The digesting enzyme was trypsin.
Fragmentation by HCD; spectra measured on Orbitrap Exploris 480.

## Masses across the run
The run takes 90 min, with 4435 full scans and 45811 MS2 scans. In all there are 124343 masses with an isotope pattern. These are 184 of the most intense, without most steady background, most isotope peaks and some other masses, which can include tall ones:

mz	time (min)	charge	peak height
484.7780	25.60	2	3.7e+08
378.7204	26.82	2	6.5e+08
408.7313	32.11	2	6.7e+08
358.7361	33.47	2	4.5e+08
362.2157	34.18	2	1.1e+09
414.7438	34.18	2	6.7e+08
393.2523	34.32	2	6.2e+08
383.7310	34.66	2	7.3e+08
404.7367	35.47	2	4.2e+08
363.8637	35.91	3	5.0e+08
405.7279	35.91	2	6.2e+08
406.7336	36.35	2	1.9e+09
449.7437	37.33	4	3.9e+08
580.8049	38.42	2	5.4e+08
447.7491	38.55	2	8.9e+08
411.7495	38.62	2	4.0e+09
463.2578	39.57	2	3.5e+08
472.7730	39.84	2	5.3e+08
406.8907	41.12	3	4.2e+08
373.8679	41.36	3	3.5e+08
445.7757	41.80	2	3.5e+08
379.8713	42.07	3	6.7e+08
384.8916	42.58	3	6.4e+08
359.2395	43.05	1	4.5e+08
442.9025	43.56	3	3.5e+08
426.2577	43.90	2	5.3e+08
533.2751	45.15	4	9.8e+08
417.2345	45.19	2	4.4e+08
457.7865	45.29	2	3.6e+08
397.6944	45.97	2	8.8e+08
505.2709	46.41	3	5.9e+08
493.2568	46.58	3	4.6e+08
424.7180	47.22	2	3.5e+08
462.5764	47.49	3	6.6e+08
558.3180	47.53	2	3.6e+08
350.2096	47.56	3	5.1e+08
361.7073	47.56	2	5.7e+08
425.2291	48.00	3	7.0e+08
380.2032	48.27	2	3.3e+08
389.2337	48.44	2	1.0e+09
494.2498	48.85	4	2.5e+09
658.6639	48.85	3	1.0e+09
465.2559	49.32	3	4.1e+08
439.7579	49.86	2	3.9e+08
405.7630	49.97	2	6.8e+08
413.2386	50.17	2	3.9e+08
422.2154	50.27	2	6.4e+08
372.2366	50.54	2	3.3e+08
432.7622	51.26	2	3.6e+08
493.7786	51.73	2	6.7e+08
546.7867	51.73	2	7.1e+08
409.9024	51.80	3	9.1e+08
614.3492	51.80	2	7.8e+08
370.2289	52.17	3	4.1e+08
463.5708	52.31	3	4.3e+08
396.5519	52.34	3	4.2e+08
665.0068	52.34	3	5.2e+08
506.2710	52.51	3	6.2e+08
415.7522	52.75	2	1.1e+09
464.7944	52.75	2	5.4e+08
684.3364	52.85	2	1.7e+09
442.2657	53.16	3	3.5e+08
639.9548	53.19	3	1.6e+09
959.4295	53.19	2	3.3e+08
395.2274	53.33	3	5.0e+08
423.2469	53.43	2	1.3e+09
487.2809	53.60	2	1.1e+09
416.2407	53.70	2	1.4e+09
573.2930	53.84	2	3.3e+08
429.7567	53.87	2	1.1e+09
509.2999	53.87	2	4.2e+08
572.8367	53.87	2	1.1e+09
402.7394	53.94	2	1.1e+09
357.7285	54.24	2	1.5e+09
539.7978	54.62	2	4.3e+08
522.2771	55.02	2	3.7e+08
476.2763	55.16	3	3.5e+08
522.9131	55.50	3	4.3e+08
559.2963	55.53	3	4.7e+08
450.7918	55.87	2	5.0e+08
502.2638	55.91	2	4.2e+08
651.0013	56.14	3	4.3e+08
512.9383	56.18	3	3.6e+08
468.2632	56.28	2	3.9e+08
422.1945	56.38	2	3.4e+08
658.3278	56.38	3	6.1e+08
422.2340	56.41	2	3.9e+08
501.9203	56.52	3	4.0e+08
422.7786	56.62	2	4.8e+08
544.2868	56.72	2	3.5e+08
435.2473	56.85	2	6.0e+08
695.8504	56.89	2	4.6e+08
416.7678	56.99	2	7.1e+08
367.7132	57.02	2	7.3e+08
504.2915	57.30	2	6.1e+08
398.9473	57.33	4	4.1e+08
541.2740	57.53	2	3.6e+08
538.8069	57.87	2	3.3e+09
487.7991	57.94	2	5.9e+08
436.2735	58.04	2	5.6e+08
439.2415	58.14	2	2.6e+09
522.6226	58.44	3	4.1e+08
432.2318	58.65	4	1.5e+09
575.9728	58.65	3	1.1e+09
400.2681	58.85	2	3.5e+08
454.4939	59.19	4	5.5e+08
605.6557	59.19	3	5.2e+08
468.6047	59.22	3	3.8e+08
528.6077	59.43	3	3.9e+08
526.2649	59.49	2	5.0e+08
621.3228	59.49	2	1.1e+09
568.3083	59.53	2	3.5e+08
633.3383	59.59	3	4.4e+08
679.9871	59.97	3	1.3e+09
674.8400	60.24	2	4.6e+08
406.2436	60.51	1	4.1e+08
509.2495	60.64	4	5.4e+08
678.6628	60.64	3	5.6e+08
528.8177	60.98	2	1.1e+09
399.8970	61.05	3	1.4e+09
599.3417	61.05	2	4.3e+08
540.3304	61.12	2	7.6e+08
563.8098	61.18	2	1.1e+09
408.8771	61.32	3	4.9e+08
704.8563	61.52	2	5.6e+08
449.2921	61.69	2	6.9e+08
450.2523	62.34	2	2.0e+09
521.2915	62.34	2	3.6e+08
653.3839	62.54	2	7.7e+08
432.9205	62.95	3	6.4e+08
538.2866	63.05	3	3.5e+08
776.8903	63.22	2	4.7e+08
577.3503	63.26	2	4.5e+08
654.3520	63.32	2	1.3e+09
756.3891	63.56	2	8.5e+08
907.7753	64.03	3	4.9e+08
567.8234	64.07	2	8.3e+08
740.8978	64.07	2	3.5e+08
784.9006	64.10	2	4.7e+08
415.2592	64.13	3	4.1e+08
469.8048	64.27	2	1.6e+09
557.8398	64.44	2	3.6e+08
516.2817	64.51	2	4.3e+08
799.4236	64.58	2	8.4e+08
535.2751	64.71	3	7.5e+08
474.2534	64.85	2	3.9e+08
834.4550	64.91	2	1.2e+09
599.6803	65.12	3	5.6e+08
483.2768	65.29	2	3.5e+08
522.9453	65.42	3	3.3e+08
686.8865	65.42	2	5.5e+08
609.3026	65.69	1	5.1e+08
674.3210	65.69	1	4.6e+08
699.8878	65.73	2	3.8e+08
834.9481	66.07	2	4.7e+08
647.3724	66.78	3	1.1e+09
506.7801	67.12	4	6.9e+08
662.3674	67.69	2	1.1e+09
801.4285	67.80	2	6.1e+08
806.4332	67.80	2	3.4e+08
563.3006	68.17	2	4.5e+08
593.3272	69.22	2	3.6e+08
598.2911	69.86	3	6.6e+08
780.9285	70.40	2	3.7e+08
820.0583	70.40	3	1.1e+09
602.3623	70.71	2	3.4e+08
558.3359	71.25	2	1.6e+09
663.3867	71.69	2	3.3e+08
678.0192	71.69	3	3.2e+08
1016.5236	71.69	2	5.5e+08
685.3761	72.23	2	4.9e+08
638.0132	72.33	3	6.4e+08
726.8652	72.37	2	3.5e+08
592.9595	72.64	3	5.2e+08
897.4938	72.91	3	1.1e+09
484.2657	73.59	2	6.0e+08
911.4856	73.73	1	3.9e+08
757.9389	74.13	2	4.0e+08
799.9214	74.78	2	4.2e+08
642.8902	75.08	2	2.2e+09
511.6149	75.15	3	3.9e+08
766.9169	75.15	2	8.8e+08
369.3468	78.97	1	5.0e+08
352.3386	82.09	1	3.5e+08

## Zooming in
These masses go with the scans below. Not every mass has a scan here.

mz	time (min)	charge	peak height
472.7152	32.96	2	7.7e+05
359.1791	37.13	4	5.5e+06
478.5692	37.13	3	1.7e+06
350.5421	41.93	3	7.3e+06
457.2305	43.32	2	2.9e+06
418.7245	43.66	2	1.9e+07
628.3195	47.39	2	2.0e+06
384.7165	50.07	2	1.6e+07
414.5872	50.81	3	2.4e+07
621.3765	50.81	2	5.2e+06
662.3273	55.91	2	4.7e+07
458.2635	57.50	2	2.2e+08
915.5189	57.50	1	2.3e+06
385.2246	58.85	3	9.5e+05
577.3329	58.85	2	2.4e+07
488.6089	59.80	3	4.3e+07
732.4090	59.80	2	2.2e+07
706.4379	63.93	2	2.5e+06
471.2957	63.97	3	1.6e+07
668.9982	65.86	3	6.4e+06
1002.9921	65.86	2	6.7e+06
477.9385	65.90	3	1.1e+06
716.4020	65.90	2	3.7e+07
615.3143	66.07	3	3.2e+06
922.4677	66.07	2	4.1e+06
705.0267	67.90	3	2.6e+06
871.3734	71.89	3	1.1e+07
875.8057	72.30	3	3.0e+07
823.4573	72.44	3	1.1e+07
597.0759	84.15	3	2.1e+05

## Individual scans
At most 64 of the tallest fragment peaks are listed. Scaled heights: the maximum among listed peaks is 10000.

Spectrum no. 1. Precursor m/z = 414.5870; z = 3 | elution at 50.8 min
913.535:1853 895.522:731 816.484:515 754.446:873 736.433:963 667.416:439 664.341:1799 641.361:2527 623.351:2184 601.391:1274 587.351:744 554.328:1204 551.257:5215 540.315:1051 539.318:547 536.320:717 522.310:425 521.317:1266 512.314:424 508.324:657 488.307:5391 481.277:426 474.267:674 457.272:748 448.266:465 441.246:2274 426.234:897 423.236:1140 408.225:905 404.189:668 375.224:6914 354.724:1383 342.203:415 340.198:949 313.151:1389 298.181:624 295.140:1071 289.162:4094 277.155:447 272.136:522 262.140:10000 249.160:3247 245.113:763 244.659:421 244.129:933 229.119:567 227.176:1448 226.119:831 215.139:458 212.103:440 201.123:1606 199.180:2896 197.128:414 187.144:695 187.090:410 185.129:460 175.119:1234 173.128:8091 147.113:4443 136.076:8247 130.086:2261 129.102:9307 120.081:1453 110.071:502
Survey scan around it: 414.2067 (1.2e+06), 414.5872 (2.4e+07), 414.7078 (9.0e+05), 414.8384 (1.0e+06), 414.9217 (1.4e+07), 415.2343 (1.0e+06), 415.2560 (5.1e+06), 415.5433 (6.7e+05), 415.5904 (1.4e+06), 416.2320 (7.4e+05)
Match: SLKPGGTLIIDK
ID confidence: 99%
Peak identities: {"y1-H2O": 129.102, "y1-NH3": 130.086, "y1": 147.113, "a2": 173.128, "internal TL-CO": 187.144, "internal TL-H2O": 197.128, "internal LI-CO": 199.180, "b2": 201.123, "internal PGG": 212.103, "internal TL": 215.139, "internal LI": 227.176, "internal ID": 229.119, "y2-H2O": 244.129, "y4(2+)": 244.659, "y2-NH3": 245.113, "y2": 262.140, "internal PGGT": 313.151, "internal KPGG": 340.198, "internal IID": 342.203, "y3": 375.224, "internal PGGTL": 426.234, "y9-H2O(2+)": 448.266, "y9(2+)": 457.272, "y4": 488.307, "y10-H2O(2+)": 512.314, "y10(2+)": 521.317, "b11-H2O(2+)": 539.318, "b6": 540.315, "y5": 601.391, "b7-H2O": 623.351, "b7": 641.361, "b8-H2O": 736.433, "b8": 754.446, "y8": 816.484, "y9-H2O": 895.522, "y9": 913.535}

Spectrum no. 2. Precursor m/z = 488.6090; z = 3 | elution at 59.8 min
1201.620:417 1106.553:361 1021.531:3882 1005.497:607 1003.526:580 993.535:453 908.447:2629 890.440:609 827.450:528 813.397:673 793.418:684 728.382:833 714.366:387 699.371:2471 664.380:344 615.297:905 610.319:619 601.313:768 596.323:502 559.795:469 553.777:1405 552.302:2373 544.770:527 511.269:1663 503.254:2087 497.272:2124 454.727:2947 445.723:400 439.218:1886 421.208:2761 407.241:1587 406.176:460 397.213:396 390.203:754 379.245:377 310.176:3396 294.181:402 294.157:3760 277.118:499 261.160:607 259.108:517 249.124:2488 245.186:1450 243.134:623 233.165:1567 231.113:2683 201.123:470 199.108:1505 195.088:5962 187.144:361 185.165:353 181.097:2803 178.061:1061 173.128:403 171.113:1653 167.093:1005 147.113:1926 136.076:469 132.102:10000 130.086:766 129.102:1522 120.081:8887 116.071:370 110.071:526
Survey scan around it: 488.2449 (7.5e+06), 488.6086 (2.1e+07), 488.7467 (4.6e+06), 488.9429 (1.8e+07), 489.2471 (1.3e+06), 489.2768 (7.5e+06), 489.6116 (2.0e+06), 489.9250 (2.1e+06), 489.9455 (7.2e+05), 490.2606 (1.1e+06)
Match: GHVIKEEDIPTLL
ID confidence: 99%
Peak identities: {"Imm-H": 110.071, "y1": 132.102, "a2": 167.093, "internal PT-CO": 171.113, "internal PT-H2O": 181.097, "b2": 195.088, "internal PT": 199.108, "y2": 245.186, "b3": 294.157, "a4": 379.245, "b7(2+)": 397.213, "b4": 407.241, "b8-H2O(2+)": 445.723, "b8(2+)": 454.727, "b9(2+)": 511.269, "b10(2+)": 559.795, "b11-H2O(2+)": 601.313, "b11(2+)": 610.319, "b6": 664.380, "b7": 793.418, "b8-H2O": 890.440, "b8": 908.447, "a9": 993.535, "b9-H2O": 1003.526, "b9": 1021.531, "b11-H2O": 1201.620}

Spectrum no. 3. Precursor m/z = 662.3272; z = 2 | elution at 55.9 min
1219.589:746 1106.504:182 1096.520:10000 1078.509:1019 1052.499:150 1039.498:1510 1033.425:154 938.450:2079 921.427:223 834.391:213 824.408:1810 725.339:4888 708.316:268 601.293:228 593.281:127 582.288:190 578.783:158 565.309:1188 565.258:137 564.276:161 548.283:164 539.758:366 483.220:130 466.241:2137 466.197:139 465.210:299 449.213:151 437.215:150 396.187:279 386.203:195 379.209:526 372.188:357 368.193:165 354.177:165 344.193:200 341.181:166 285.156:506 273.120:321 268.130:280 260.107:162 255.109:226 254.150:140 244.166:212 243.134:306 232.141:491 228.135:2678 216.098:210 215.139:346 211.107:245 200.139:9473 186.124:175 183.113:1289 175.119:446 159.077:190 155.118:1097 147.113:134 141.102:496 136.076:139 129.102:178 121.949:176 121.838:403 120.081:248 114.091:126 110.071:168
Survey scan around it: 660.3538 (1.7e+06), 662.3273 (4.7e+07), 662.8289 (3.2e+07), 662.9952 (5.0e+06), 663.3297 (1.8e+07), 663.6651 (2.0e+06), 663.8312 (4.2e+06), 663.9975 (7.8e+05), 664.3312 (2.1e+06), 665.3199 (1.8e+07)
Match: NIGTNVC(cam)VSFGR
ID confidence: 99%
Peak identities: {"Imm-F": 120.081, "internal GT": 159.077, "y1": 175.119, "a2": 200.139, "b2-NH3": 211.107, "internal TN": 216.098, "b2": 228.135, "y2": 232.141, "internal GTN-H2O": 255.109, "internal VC(cam)": 260.107, "b3-NH3": 268.130, "internal GTN": 273.120, "b3": 285.156, "b4-H2O": 368.193, "internal GTNV": 372.188, "y3": 379.209, "b4": 386.203, "y4-NH3": 449.213, "y4": 466.241, "b5-NH3": 483.220, "y10-H2O(2+)": 539.758, "y5-NH3": 548.283, "y5": 565.309, "b6-NH3": 582.288, "y6-NH3": 708.316, "y6": 725.339, "y7": 824.408, "y8-NH3": 921.427, "y8": 938.450, "y9": 1039.498, "y10-H2O": 1078.509, "y10": 1096.520}

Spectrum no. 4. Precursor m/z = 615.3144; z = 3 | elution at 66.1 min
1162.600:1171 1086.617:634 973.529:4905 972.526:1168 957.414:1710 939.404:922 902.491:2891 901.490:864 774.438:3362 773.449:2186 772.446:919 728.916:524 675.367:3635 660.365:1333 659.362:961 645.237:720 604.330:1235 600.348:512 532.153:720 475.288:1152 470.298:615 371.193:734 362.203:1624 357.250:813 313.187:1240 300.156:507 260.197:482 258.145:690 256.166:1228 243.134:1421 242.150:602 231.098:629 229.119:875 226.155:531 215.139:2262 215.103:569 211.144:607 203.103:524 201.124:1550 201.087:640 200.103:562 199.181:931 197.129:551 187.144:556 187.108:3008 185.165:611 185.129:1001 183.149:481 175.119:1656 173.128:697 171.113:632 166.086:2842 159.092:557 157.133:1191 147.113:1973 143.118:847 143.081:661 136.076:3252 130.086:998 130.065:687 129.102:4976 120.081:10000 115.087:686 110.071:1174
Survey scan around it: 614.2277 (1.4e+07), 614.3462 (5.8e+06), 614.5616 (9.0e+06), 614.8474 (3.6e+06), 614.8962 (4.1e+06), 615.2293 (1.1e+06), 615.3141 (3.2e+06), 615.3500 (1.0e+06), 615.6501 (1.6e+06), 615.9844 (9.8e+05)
Match: QAIIDGDEDIVAELSQK
ID confidence: 99%
Peak identities: {"y1-H2O": 129.102, "y1-NH3": 130.086, "y1": 147.113, "b2": 200.103, "y2-NH3": 258.145, "internal VAE": 300.156, "b3": 313.187, "y3": 362.203, "y4": 475.288, "y5": 604.330, "y6": 675.367, "y7": 774.438, "b9-H2O": 939.404, "b9": 957.414}
Likely interfering peptide: AAIAEINALWR (2+, m/z 614.35): b2 143.081, y1 175.119, b3 256.166, y5 659.362, y6 772.446, y7 901.490, y8 972.526

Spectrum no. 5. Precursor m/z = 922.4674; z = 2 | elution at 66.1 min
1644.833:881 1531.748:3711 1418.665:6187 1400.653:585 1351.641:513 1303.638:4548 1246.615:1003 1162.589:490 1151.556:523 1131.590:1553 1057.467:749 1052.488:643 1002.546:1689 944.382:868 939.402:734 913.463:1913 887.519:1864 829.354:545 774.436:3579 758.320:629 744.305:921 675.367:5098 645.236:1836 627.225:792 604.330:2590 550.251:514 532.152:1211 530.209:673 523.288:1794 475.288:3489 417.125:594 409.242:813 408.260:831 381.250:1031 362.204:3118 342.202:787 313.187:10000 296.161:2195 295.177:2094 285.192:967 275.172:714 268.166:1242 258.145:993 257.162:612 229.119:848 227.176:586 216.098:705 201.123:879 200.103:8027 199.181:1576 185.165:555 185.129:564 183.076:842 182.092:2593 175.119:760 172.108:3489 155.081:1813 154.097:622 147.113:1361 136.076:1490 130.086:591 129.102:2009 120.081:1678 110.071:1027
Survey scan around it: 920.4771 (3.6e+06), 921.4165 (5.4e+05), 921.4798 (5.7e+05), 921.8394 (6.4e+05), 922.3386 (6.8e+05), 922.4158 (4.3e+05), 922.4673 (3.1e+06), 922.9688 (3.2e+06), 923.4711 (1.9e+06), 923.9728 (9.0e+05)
Same neutral mass as scan 4, in a different charge state and at about the same time. Shared peaks include that scan's b2, b3, y1, y3, y4, y5, y6 and y7.
Match: QAIIDGDEDIVAELSQK
ID confidence: 99%
Peak identities: {"y1-H2O": 129.102, "y1-NH3": 130.086, "y1": 147.113, "a2": 172.108, "b2-H2O": 182.092, "b2-NH3": 183.076, "internal AI": 185.129, "internal II-CO": 199.181, "b2": 200.103, "internal LS": 201.123, "internal SQ": 216.098, "internal II": 227.176, "internal ID": 229.119, "y2-H2O": 257.162, "y2-NH3": 258.145, "y2": 275.172, "a3": 285.192, "b3-H2O": 295.177, "b3-NH3": 296.161, "b3": 313.187, "internal IID": 342.202, "y3": 362.204, "b4-H2O": 408.260, "b4-NH3": 409.242, "internal DGDE": 417.125, "y4": 475.288, "b5-H2O": 523.288, "y5": 604.330, "y6": 675.367, "y7": 774.436, "y8": 887.519, "prec-H2O(2+)": 913.463, "b9-H2O": 939.402, "y9": 1002.546, "b10-H2O": 1052.488, "y10": 1131.590, "b11-H2O": 1151.556, "y11": 1246.615, "y12": 1303.638, "b13-H2O": 1351.641, "y13-H2O": 1400.653, "y13": 1418.665, "y14": 1531.748, "y15": 1644.833}

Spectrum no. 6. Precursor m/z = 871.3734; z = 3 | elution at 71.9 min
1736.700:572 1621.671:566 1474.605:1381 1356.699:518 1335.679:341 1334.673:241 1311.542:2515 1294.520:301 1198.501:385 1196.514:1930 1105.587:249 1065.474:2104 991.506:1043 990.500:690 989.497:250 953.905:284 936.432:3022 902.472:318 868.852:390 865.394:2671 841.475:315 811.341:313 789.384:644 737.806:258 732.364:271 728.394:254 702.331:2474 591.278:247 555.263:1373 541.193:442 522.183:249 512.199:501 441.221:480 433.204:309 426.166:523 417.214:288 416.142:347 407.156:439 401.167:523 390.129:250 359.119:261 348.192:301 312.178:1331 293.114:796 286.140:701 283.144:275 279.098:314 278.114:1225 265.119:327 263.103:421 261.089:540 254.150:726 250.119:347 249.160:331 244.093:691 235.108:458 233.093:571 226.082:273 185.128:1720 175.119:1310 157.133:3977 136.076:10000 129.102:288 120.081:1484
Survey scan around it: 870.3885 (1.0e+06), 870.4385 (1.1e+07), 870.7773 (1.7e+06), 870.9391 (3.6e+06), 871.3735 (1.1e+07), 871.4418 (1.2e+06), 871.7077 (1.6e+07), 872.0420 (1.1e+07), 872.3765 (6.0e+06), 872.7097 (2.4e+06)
Match: ALYNEDGLDFYDMEAYFNEHR
ID confidence: 99%
Peak identities: {"Imm-F": 120.081, "Imm-Y": 136.076, "a2": 157.133, "y1": 175.119, "b2": 185.128, "internal NE-H2O": 226.082, "internal AY": 235.108, "internal NE": 244.093, "internal YN-CO": 250.119, "internal ME": 261.089, "internal DF": 263.103, "internal YN": 278.114, "internal YD": 279.098, "internal DGL": 286.140, "y2": 312.178, "b3": 348.192, "internal NED": 359.119, "internal DGLD": 401.167, "internal YNE": 407.156, "internal NEDG": 416.142, "internal DFY": 426.166, "y6(2+)": 433.204, "y3": 441.221, "internal YNED": 522.183, "internal DFYD": 541.193, "y4": 555.263, "b5": 591.278, "y5": 702.331, "y11(2+)": 737.806, "y12(2+)": 811.341, "y6": 865.394, "y13(2+)": 868.852, "y7": 936.432, "y15(2+)": 953.905, "y8": 1065.474, "y9": 1196.514, "y10-NH3": 1294.520, "y10": 1311.542, "y11": 1474.605, "y12": 1621.671, "y13": 1736.700}

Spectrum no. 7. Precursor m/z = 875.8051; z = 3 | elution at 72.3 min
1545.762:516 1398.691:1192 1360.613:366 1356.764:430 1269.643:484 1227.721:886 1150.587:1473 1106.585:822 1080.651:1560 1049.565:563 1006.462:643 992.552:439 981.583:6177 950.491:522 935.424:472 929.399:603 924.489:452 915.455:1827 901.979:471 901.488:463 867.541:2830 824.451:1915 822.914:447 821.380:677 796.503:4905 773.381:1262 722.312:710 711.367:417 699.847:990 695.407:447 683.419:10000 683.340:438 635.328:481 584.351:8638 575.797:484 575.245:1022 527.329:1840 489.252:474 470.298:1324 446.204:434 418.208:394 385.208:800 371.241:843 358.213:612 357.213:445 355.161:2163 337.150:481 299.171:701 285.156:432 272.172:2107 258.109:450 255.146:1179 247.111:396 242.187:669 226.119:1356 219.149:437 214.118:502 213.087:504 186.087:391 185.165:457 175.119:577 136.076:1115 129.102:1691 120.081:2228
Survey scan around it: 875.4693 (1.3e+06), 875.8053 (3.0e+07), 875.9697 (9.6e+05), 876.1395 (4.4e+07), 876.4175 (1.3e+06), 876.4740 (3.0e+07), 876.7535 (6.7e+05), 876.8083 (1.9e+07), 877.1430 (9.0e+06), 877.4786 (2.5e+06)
Match: LKVEPQEPGAGYEFVNAIVGGVVPR
ID confidence: 99%
Peak identities: {"Imm-F": 120.081, "Imm-Y": 136.076, "y1": 175.119, "internal NA": 186.087, "internal VN": 214.118, "internal PQ": 226.119, "b2": 242.187, "y2-NH3": 255.146, "internal QE": 258.109, "y2": 272.172, "internal VNA": 285.156, "internal NAI": 299.171, "internal EPQ-H2O": 337.150, "internal EPQ": 355.161, "internal KVE": 357.213, "y3": 371.241, "internal PGAGY": 446.204, "b4": 470.298, "y5": 527.329, "internal PGAGYE": 575.245, "y6": 584.351, "b12(2+)": 635.328, "y7": 683.419, "b6": 695.407, "b13(2+)": 699.847, "b14(2+)": 773.381, "y8": 796.503, "b15(2+)": 822.914, "b7": 824.451, "y9": 867.541, "y18(2+)": 901.488, "b17(2+)": 915.455, "y10": 981.583, "b10": 1049.565, "y11": 1080.651, "b11": 1106.585, "y12": 1227.721, "b12": 1269.643, "y13": 1356.764, "b13": 1398.691, "b14": 1545.762}

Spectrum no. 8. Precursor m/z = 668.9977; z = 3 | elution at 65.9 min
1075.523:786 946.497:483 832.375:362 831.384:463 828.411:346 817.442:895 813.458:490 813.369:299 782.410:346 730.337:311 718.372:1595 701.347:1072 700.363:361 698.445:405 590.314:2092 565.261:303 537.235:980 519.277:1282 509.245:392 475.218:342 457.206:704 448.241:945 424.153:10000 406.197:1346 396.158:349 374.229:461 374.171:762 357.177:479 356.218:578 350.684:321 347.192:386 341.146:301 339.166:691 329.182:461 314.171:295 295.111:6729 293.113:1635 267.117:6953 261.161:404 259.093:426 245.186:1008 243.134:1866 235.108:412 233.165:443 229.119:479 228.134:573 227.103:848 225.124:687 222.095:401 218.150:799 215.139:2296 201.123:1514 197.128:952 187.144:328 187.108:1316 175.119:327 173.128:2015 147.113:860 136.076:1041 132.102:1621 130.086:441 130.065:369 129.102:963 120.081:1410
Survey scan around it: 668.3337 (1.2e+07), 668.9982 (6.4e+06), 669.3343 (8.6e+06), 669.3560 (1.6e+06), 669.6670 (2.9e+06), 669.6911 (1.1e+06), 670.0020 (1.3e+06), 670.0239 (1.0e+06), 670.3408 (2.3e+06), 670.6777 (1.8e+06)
Match: EINPEFTVEEVQAATEAK
ID confidence: 99%
Peak identities: {"Imm-F": 120.081, "y1-H2O": 129.102, "y1-NH3": 130.086, "y1": 147.113, "y2-NH3": 201.123, "a2": 215.139, "y2": 218.150, "b2-H2O": 225.124, "b2": 243.134, "a3": 329.182, "b3-H2O": 339.166, "internal NPE": 341.146, "y3": 347.192, "y7-H2O(2+)": 350.684, "b3": 357.177, "internal PEF": 374.171, "y4": 448.241, "internal PEFT": 475.218, "y5": 519.277, "b5-H2O": 565.261, "y6": 590.314, "y7-H2O": 700.363, "y7-NH3": 701.347, "y7": 718.372, "b6": 730.337, "y8": 817.442, "b7": 831.384, "y10": 1075.523}

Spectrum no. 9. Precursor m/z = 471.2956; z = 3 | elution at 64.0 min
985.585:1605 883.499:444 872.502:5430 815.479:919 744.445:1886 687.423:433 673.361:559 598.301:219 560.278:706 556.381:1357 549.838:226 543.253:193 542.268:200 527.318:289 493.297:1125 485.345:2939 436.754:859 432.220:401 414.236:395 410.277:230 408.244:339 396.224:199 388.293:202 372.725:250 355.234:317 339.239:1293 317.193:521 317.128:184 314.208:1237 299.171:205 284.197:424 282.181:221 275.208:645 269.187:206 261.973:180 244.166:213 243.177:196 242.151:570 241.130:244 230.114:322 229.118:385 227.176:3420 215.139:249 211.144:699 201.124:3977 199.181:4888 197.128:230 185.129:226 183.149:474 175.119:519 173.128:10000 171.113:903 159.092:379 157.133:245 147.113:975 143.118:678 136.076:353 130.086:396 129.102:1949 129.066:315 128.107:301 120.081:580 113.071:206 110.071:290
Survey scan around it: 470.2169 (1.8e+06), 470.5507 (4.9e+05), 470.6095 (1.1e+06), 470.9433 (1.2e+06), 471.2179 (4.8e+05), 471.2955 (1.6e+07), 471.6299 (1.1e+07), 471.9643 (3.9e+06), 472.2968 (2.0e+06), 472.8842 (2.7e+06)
Match: SLLLIGAGMAPLKK
ID confidence: 99%
Peak identities: {"internal GA": 129.066, "y1-H2O": 129.102, "y1-NH3": 130.086, "internal IG-CO": 143.118, "y1": 147.113, "internal IG": 171.113, "a2": 173.128, "internal PL-CO": 183.149, "internal LL-CO": 199.181, "b2": 201.124, "internal PL": 211.144, "internal LL": 227.176, "internal IGA": 242.151, "y4(2+)": 243.177, "y2": 275.208, "internal APL": 282.181, "internal LIG": 284.197, "internal IGAG": 299.171, "b3": 314.208, "internal GAGM": 317.128, "internal PLK": 339.239, "internal LIGA": 355.234, "y7(2+)": 372.725, "y3": 388.293, "y8(2+)": 408.244, "internal APLK": 410.277, "y9(2+)": 436.754, "y4": 485.345, "y10(2+)": 493.297, "y11(2+)": 549.838, "y5": 556.381, "y6": 687.423, "y7": 744.445, "y8": 815.479, "y9": 872.502, "y10": 985.585}
Likely interfering peptide: IATQIPLLQDAAR (3+, m/z 470.61): y1 175.119, b2 185.129, y3 317.193, b4 414.236, y4 432.220, b5 527.318, y5 560.278, y6 673.361, y8 883.499

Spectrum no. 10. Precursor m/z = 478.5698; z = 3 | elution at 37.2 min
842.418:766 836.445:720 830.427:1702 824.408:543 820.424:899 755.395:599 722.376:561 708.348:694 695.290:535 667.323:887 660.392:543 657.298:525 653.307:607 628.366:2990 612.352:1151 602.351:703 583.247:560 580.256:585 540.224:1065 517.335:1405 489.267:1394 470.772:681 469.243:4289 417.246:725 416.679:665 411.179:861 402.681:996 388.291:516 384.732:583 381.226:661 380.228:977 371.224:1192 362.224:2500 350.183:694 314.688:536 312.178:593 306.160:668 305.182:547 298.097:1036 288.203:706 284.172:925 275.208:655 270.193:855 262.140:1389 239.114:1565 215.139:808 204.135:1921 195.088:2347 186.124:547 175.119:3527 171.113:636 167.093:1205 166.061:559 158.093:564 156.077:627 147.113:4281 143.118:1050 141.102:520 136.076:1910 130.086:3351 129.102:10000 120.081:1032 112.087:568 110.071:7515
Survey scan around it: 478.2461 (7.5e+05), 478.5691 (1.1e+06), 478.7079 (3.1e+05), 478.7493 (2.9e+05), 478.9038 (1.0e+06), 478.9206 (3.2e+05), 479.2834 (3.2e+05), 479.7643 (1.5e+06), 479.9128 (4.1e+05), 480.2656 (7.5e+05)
Match: THGHFDHIGAVDK
ID confidence: 99%
Peak identities: {"Imm-H": 110.071, "Imm-F": 120.081, "y1-H2O": 129.102, "y1-NH3": 130.086, "y1": 147.113, "b2": 239.114, "y2": 262.140, "b7(2+)": 416.679, "y5": 489.267, "y6": 602.351, "b6": 695.290}

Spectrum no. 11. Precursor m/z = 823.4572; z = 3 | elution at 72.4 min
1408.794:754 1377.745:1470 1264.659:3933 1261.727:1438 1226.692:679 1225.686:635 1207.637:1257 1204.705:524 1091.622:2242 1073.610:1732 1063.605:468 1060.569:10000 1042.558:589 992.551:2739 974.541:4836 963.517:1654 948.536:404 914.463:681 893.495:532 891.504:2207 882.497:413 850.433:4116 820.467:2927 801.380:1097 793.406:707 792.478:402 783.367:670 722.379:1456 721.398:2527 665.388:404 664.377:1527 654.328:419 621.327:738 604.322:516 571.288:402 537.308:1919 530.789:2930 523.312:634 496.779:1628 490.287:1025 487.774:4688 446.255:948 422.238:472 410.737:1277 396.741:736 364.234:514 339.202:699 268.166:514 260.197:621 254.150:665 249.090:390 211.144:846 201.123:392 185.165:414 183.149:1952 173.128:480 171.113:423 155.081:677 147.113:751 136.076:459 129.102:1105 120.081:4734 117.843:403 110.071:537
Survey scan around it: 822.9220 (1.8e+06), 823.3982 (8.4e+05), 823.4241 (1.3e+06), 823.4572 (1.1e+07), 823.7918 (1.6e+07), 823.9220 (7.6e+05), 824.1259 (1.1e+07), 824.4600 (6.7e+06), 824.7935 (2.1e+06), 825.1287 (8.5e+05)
Match: LLHGSGVGVATVIGFPLGATMTEIK
ID confidence: 99%
Peak identities: {"Imm-H": 110.071, "Imm-F": 120.081, "y1-H2O": 129.102, "y1": 147.113, "internal VA": 171.113, "internal TV-CO": 173.128, "internal PL-CO": 183.149, "internal TV": 201.123, "internal PL": 211.144, "y2": 260.197, "internal PLG": 268.166, "internal PLGA": 339.202, "b3": 364.234, "b9(2+)": 410.737, "b10(2+)": 446.255, "b11-H2O(2+)": 487.774, "y4": 490.287, "b11(2+)": 496.779, "y10(2+)": 530.789, "b12-H2O(2+)": 537.308, "internal PLGATM": 571.288, "y11(2+)": 604.322, "y5": 621.327, "b7": 664.377, "b8": 721.398, "y6": 722.379, "y7": 793.406, "b9": 820.467, "y8": 850.433, "b10": 891.504, "y9": 963.517, "b11-H2O": 974.541, "b11": 992.551, "y10-H2O": 1042.558, "y10": 1060.569, "b12-H2O": 1073.610, "b12": 1091.622, "b13": 1204.705, "y11": 1207.637, "b14": 1261.727, "y12": 1264.659, "y13": 1377.745, "b15": 1408.794}

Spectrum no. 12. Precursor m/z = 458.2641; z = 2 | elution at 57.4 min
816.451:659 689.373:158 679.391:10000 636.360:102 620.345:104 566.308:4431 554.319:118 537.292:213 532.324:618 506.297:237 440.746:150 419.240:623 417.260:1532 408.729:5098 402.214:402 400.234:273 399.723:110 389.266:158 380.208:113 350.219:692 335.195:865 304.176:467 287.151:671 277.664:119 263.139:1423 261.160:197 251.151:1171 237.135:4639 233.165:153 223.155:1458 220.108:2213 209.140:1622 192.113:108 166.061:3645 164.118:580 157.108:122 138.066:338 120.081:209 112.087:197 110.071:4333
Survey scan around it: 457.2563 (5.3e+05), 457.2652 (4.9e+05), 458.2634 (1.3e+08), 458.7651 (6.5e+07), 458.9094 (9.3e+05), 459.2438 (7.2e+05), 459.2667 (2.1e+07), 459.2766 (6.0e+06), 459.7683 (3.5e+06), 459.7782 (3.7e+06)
Match: VHLFRPF
ID confidence: 99%
Peak identities: {"Imm-H": 110.071, "Imm-R-NH3": 112.087, "Imm-F": 120.081, "a2": 209.140, "internal HL-CO": 223.155, "internal LF-CO": 233.165, "b2": 237.135, "internal HL": 251.151, "internal LF": 261.160, "y2": 263.139, "internal FR": 304.176, "b3": 350.219, "y3-NH3": 402.214, "y6(2+)": 408.729, "internal LFR": 417.260, "y3": 419.240, "internal HLFR": 554.319, "y4": 566.308, "b5-NH3": 636.360, "y5": 679.391, "y6": 816.451}

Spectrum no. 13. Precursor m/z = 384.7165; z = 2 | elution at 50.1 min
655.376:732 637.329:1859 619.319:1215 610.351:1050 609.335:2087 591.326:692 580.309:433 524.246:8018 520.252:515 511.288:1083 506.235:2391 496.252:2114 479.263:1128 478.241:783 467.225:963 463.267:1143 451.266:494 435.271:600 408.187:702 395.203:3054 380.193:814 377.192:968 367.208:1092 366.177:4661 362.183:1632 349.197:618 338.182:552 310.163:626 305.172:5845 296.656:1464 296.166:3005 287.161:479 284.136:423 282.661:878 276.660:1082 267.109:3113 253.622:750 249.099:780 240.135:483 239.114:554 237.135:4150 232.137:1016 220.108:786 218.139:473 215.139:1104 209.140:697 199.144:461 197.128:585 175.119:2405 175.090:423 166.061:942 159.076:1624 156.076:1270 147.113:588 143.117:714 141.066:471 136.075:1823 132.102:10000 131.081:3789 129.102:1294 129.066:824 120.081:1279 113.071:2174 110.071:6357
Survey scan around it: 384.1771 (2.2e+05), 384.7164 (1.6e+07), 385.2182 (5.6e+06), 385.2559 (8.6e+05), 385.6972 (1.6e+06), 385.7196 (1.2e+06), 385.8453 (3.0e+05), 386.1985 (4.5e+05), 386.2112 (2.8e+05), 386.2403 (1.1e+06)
Match: unidentified

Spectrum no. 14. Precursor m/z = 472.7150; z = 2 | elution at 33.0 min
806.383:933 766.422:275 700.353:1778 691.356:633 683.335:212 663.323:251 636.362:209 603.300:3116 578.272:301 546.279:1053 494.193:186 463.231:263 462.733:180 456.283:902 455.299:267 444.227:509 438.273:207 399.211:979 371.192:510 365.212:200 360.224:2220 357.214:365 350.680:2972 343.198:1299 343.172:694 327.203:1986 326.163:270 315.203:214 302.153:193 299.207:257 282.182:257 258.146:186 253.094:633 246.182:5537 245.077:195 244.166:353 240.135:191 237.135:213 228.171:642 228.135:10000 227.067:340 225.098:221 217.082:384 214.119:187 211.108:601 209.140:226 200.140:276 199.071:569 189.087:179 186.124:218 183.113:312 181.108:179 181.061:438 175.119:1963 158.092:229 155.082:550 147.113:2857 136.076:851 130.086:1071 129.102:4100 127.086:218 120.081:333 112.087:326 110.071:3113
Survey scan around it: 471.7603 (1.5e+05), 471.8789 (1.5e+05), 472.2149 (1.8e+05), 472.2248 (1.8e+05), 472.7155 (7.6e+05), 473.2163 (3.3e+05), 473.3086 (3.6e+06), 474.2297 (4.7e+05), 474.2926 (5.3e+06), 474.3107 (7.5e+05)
Match: EDPGFSHR
ID confidence: 98%
Peak identities: {"Imm-H": 110.071, "Imm-R-NH3": 112.087, "Imm-F": 120.081, "y1-NH3": 158.092, "y1": 175.119, "a2": 217.082, "b2-H2O": 227.067, "b2": 245.077, "y5(2+)": 302.153, "y6(2+)": 350.680, "y3": 399.211, "y4": 546.279, "y5": 603.300, "y6": 700.353}

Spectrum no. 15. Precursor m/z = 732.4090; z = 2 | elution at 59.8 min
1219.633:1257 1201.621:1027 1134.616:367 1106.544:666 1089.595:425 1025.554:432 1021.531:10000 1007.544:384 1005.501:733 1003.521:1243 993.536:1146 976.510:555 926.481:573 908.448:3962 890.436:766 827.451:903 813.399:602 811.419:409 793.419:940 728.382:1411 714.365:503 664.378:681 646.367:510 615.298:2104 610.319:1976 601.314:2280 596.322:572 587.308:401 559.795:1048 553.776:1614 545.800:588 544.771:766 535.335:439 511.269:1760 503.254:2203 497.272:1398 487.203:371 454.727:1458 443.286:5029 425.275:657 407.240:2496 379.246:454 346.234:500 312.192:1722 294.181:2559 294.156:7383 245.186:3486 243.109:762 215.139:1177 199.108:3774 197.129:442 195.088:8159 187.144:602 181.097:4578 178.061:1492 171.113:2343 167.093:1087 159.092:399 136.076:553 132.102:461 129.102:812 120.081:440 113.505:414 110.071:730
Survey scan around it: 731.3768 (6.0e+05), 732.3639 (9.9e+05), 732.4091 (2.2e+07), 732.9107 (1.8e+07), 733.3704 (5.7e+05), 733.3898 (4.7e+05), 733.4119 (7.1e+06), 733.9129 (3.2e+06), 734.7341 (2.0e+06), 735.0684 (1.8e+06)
Same neutral mass as scan 2, in a different charge state and at about the same time. Recurring here: scan 2's b8, b8(2+), b9, b9(2+), b10(2+), b11(2+), y1 and y2.
Match: GHVIKEEDIPTLL
ID confidence: 99%
Peak identities: {"Imm-H": 110.071, "y1": 132.102, "a2": 167.093, "internal PT-CO": 171.113, "internal PT-H2O": 181.097, "internal TL-CO": 187.144, "b2": 195.088, "internal TL-H2O": 197.129, "internal PT": 199.108, "internal TL": 215.139, "y2": 245.186, "b3": 294.156, "internal IPT-H2O": 294.181, "internal IPT": 312.192, "y3": 346.234, "a4": 379.246, "b4": 407.240, "y4-H2O": 425.275, "y4": 443.286, "b8(2+)": 454.727, "internal EEDI": 487.203, "b9(2+)": 511.269, "b5": 535.335, "b10(2+)": 559.795, "b11-H2O(2+)": 601.314, "b11(2+)": 610.319, "b6-H2O": 646.367, "b6": 664.378, "b7": 793.419, "b8-H2O": 890.436, "b8": 908.448, "a9": 993.536, "b9-H2O": 1003.521, "b9": 1021.531, "b11-H2O": 1201.621, "b11": 1219.633}

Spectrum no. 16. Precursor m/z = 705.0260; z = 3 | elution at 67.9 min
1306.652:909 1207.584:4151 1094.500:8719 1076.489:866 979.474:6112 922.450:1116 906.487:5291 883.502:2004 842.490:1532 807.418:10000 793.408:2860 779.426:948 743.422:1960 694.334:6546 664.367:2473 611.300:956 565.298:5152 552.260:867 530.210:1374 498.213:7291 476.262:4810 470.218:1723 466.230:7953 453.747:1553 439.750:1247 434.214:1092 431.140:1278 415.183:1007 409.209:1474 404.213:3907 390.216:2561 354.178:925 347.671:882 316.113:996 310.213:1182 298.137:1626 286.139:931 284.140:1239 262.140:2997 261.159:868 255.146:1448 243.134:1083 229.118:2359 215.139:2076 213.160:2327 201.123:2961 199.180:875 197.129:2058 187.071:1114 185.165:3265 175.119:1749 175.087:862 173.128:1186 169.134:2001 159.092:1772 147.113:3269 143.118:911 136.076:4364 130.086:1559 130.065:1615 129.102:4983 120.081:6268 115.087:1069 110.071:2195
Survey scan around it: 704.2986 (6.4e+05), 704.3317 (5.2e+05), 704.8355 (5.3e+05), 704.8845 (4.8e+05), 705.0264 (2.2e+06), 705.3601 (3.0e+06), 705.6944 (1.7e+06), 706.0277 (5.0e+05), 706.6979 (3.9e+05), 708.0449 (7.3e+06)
Match: GHM(ox)GVPVLVIDGEEVVGFDK
ID confidence: 99%
Peak identities: {"Imm-H": 110.071, "Imm-F": 120.081, "y1-H2O": 129.102, "y1-NH3": 130.086, "y1": 147.113, "internal VP-CO": 169.134, "internal VL-CO": 185.165, "internal GE": 187.071, "internal VP": 197.129, "internal ID-CO": 201.123, "internal VL": 213.160, "internal ID": 229.118, "y2": 262.140, "internal IDG": 286.139, "b6(2+)": 298.137, "internal PVL": 310.213, "internal GEE": 316.113, "b7(2+)": 347.671, "b8(2+)": 404.213, "y3": 409.209, "internal IDGE": 415.183, "internal DGEE": 431.140, "b5-CH4SO": 434.214, "b9(2+)": 453.747, "y4": 466.230, "a5": 470.218, "b5": 498.213, "y5": 565.298, "y6": 664.367, "b7": 694.334, "b8-CH4SO": 743.422, "a8": 779.426, "y7": 793.408, "b8": 807.418, "b9-CH4SO": 842.490, "b9": 906.487, "y8": 922.450, "y9": 979.474, "y10-H2O": 1076.489, "y10": 1094.500, "y11": 1207.584, "y12": 1306.652}

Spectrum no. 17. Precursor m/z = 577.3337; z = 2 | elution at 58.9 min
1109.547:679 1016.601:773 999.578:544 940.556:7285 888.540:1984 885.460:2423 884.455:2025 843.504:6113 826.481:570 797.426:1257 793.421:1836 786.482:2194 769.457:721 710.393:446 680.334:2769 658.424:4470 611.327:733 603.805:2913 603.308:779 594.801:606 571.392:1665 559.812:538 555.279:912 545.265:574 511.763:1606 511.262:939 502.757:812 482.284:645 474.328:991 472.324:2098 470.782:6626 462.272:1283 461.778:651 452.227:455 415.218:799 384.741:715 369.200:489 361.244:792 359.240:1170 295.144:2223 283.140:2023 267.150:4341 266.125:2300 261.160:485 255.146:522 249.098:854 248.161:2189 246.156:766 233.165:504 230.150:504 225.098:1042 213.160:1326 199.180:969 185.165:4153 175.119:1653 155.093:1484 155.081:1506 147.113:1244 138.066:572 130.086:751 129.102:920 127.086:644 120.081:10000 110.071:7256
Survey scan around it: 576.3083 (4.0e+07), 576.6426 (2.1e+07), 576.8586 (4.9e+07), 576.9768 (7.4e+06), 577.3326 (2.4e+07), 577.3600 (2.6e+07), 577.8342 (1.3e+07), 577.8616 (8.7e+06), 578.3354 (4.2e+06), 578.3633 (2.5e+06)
Match: HQSVLDILTK
ID confidence: 99%
Peak identities: {"Imm-H": 110.071, "y1-H2O": 129.102, "y1-NH3": 130.086, "y1": 147.113, "y2-H2O": 230.150, "y2": 248.161, "b2-NH3": 249.098, "b2": 266.125, "y3": 361.244, "internal SVLD": 415.218, "b4": 452.227, "y4": 474.328, "b6": 680.334, "b7": 793.421, "y8": 888.540, "y9-NH3": 999.578, "y9": 1016.601}

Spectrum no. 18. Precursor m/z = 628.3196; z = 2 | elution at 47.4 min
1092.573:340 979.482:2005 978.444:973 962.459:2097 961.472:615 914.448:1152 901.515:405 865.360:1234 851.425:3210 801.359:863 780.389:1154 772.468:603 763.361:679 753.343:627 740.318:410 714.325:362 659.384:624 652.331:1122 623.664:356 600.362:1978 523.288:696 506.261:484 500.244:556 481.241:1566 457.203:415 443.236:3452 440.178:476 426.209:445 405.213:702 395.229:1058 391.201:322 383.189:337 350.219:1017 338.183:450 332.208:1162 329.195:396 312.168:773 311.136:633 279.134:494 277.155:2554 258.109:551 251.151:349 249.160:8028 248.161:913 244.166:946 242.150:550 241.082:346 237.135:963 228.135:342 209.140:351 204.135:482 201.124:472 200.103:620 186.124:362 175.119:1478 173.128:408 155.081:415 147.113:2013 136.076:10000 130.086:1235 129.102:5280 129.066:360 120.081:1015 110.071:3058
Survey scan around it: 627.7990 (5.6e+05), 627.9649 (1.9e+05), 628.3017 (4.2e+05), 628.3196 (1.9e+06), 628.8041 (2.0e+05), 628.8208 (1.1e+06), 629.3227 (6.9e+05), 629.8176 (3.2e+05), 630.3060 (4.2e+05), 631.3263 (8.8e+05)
Match: YLQAQEQFTK
ID confidence: 99%
Peak identities: {"Imm-F": 120.081, "y1-H2O": 129.102, "y1-NH3": 130.086, "Imm-Y": 136.076, "y1": 147.113, "internal QA": 200.103, "internal LQ": 242.150, "y2": 248.161, "a2": 249.160, "internal QE": 258.109, "b2": 277.155, "y3": 395.229, "b3": 405.213, "internal QAQE": 457.203, "y8-H2O(2+)": 481.241, "y4-NH3": 506.261, "y4": 523.288, "y5": 652.331, "y6-NH3": 763.361, "y6": 780.389, "y7": 851.425, "y8-H2O": 961.472, "y8-NH3": 962.459, "y8": 979.482, "y9": 1092.573}

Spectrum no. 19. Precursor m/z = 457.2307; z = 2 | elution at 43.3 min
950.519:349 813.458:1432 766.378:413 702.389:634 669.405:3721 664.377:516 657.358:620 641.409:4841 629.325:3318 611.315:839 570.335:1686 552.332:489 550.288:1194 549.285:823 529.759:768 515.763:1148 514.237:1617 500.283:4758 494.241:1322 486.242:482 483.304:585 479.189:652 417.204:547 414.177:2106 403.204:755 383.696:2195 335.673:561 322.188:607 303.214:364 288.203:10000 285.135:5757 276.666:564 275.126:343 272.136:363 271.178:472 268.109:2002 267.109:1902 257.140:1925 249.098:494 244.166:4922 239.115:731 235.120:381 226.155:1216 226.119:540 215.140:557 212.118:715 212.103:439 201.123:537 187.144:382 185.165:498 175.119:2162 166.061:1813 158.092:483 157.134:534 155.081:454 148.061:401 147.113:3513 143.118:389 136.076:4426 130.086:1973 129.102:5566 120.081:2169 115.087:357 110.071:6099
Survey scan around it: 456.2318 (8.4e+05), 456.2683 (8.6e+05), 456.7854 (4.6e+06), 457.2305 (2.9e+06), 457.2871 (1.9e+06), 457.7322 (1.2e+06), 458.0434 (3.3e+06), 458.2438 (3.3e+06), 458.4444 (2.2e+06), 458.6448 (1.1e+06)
Match: FHEPDLR
ID confidence: 98%
Peak identities: {"Imm-H": 110.071, "Imm-F": 120.081, "y1-NH3": 158.092, "y1": 175.119, "internal HE-CO": 239.115, "internal HE-H2O": 249.098, "a2": 257.140, "internal HE": 267.109, "y2-NH3": 271.178, "b2": 285.135, "y2": 288.203, "y6(2+)": 383.696, "b3": 414.177, "internal HEPD": 479.189, "y4": 500.283, "y5-H2O": 611.315, "y5": 629.325, "y6": 766.378}

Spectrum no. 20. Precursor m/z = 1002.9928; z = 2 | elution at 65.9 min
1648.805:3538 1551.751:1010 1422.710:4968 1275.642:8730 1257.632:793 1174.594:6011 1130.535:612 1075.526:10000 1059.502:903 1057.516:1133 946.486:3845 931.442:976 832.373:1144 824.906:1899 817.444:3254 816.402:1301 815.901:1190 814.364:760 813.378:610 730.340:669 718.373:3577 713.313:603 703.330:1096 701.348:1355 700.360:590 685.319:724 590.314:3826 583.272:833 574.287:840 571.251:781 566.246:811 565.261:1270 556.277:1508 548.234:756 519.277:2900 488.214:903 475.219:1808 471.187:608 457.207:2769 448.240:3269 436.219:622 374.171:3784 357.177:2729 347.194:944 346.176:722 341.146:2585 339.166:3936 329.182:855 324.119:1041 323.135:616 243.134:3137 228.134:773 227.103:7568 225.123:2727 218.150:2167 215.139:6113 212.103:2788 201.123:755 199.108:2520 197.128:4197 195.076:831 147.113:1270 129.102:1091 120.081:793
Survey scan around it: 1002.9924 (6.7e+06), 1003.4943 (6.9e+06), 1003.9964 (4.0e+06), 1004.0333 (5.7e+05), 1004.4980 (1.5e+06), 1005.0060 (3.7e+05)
Same neutral mass as scan 8, in a different charge state and at about the same time. The peaks in common include scan 8's y2, y3, y4, y5, y6, y7, y8 and y10.
Match: EINPEFTVEEVQAATEAK
ID confidence: 99%
Peak identities: {"Imm-F": 120.081, "y1-H2O": 129.102, "y1": 147.113, "internal PE-CO": 199.108, "y2-NH3": 201.123, "internal NP": 212.103, "a2": 215.139, "y2": 218.150, "b2-H2O": 225.123, "internal PE": 227.103, "internal IN": 228.134, "b2": 243.134, "internal NPE-H2O": 323.135, "a3": 329.182, "b3-H2O": 339.166, "internal NPE": 341.146, "y3": 347.194, "b3": 357.177, "internal PEF": 374.171, "b4-H2O": 436.219, "y4": 448.240, "internal PEFT": 475.219, "internal NPEF": 488.214, "y5": 519.277, "b5-H2O": 565.261, "b5-NH3": 566.246, "internal PEFTV": 574.287, "b5": 583.272, "y6": 590.314, "y7-H2O": 700.360, "y7-NH3": 701.348, "internal PEFTVE": 703.330, "b6-NH3": 713.313, "y7": 718.373, "b6": 730.340, "b7-H2O": 813.378, "b7-NH3": 814.364, "y15-H2O(2+)": 815.901, "y15-H2O(2+) iso1": 816.402, "y8": 817.444, "y15(2+)": 824.906, "y9": 946.486, "y10-H2O": 1057.516, "b9": 1059.502, "y10": 1075.526, "y11": 1174.594, "y12-H2O": 1257.632, "y12": 1275.642, "y13": 1422.710, "y14": 1551.751, "y15": 1648.805}

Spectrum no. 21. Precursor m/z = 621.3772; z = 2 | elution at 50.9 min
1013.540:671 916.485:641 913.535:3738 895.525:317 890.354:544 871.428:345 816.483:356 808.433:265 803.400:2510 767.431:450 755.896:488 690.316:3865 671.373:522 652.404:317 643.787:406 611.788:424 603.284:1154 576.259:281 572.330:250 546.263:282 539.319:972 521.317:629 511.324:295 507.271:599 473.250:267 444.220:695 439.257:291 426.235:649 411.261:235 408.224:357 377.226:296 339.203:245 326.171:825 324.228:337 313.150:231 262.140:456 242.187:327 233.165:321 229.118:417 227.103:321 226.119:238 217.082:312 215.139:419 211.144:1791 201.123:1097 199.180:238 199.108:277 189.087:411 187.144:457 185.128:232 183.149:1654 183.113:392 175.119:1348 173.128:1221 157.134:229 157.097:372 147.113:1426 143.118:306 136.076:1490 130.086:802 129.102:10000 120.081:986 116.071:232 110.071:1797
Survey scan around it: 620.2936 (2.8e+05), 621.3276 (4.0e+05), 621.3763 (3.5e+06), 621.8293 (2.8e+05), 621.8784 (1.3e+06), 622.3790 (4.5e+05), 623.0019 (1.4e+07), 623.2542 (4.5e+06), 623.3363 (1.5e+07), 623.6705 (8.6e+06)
Same neutral mass as scan 1, in a different charge state and at about the same time. The peaks in common include that scan's b2, y1, y2, y8, y9 and y10(2+).
Match: SLKPGGTLIIDK
ID confidence: 90%
Peak identities: {"y1-H2O": 129.102, "y1-NH3": 130.086, "y1": 147.113, "a2": 173.128, "b2-H2O": 183.113, "b2": 201.123, "y2": 262.140, "internal PGGT": 313.150, "internal PGGTL": 426.235, "y10(2+)": 521.317, "b11-H2O(2+)": 539.319, "y8": 816.483, "y9-H2O": 895.525, "y9": 913.535}

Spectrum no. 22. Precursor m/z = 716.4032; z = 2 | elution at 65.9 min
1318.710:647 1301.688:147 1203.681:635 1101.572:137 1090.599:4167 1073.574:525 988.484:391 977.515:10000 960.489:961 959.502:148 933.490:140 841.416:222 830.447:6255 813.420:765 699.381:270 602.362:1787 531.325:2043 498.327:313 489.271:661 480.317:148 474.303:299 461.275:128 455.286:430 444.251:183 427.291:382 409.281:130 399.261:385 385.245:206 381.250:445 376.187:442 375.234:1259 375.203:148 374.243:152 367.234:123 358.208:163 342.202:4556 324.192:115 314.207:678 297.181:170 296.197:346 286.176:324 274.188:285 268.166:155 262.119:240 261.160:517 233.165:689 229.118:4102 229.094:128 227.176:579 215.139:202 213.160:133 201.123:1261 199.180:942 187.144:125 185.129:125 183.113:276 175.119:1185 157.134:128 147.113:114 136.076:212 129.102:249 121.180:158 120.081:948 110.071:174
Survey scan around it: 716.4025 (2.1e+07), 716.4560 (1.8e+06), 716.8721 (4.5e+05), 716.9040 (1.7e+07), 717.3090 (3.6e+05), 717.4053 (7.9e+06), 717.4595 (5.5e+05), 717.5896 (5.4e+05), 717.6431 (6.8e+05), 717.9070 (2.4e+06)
Match: IDILFNNAGVTVR
ID confidence: 99%
Peak identities: {"Imm-F": 120.081, "y1": 175.119, "internal IL-CO": 199.180, "a2": 201.123, "internal IL": 227.176, "internal NN": 229.094, "b2": 229.118, "internal LF-CO": 233.165, "internal LF": 261.160, "internal FN": 262.119, "y2": 274.188, "a3": 314.207, "b3-H2O": 324.192, "b3": 342.202, "y3-NH3": 358.208, "internal ILF": 374.243, "internal LFN": 375.203, "y3": 375.234, "a4": 427.291, "b4": 455.286, "y4": 474.303, "internal DILF": 489.271, "y5": 531.325, "b7-NH3": 813.420, "b7": 830.447, "y9-H2O": 959.502, "y9-NH3": 960.489, "y9": 977.515, "y10-NH3": 1073.574, "y10": 1090.599, "y11": 1203.681, "y12-NH3": 1301.688, "y12": 1318.710}

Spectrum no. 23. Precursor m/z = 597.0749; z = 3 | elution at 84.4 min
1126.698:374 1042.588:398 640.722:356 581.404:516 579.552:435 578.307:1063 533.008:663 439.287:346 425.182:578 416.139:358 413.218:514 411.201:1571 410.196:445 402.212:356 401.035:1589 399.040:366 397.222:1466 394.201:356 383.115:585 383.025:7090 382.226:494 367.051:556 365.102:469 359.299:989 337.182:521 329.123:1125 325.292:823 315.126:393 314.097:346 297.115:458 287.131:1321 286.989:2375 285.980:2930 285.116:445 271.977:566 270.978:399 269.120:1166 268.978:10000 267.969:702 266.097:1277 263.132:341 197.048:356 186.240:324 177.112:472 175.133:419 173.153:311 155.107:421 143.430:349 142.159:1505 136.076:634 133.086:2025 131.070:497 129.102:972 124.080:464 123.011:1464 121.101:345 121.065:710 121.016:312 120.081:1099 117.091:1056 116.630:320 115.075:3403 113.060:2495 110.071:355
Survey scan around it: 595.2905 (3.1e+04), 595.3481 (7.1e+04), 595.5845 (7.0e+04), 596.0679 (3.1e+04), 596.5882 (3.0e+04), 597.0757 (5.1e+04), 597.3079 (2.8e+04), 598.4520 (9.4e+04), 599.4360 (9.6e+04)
Match: no reliable match

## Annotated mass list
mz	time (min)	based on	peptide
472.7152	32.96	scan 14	EDPGFSHR
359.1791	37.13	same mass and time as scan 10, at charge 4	THGHFDHIGAVDK
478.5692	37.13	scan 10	THGHFDHIGAVDK
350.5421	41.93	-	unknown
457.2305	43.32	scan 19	FHEPDLR
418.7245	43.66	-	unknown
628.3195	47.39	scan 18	YLQAQEQFTK
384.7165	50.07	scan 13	unknown
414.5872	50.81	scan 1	SLKPGGTLIIDK
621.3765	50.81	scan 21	SLKPGGTLIIDK
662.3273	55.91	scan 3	NIGTNVC(cam)VSFGR
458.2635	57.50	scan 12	VHLFRPF
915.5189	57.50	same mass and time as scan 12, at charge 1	VHLFRPF
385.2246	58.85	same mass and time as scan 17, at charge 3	HQSVLDILTK
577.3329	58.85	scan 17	HQSVLDILTK
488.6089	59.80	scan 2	GHVIKEEDIPTLL
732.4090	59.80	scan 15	GHVIKEEDIPTLL
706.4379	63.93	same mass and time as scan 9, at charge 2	SLLLIGAGMAPLKK
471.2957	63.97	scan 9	SLLLIGAGMAPLKK
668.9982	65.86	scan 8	EINPEFTVEEVQAATEAK
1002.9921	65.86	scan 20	EINPEFTVEEVQAATEAK
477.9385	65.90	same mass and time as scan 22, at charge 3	IDILFNNAGVTVR
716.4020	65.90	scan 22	IDILFNNAGVTVR
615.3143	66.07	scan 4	QAIIDGDEDIVAELSQK
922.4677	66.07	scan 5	QAIIDGDEDIVAELSQK
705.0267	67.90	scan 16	GHM(ox)GVPVLVIDGEEVVGFDK
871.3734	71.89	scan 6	ALYNEDGLDFYDMEAYFNEHR
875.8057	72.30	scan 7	LKVEPQEPGAGYEFVNAIVGGVVPR
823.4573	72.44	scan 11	LLHGSGVGVATVIGFPLGATMTEIK
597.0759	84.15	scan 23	unknown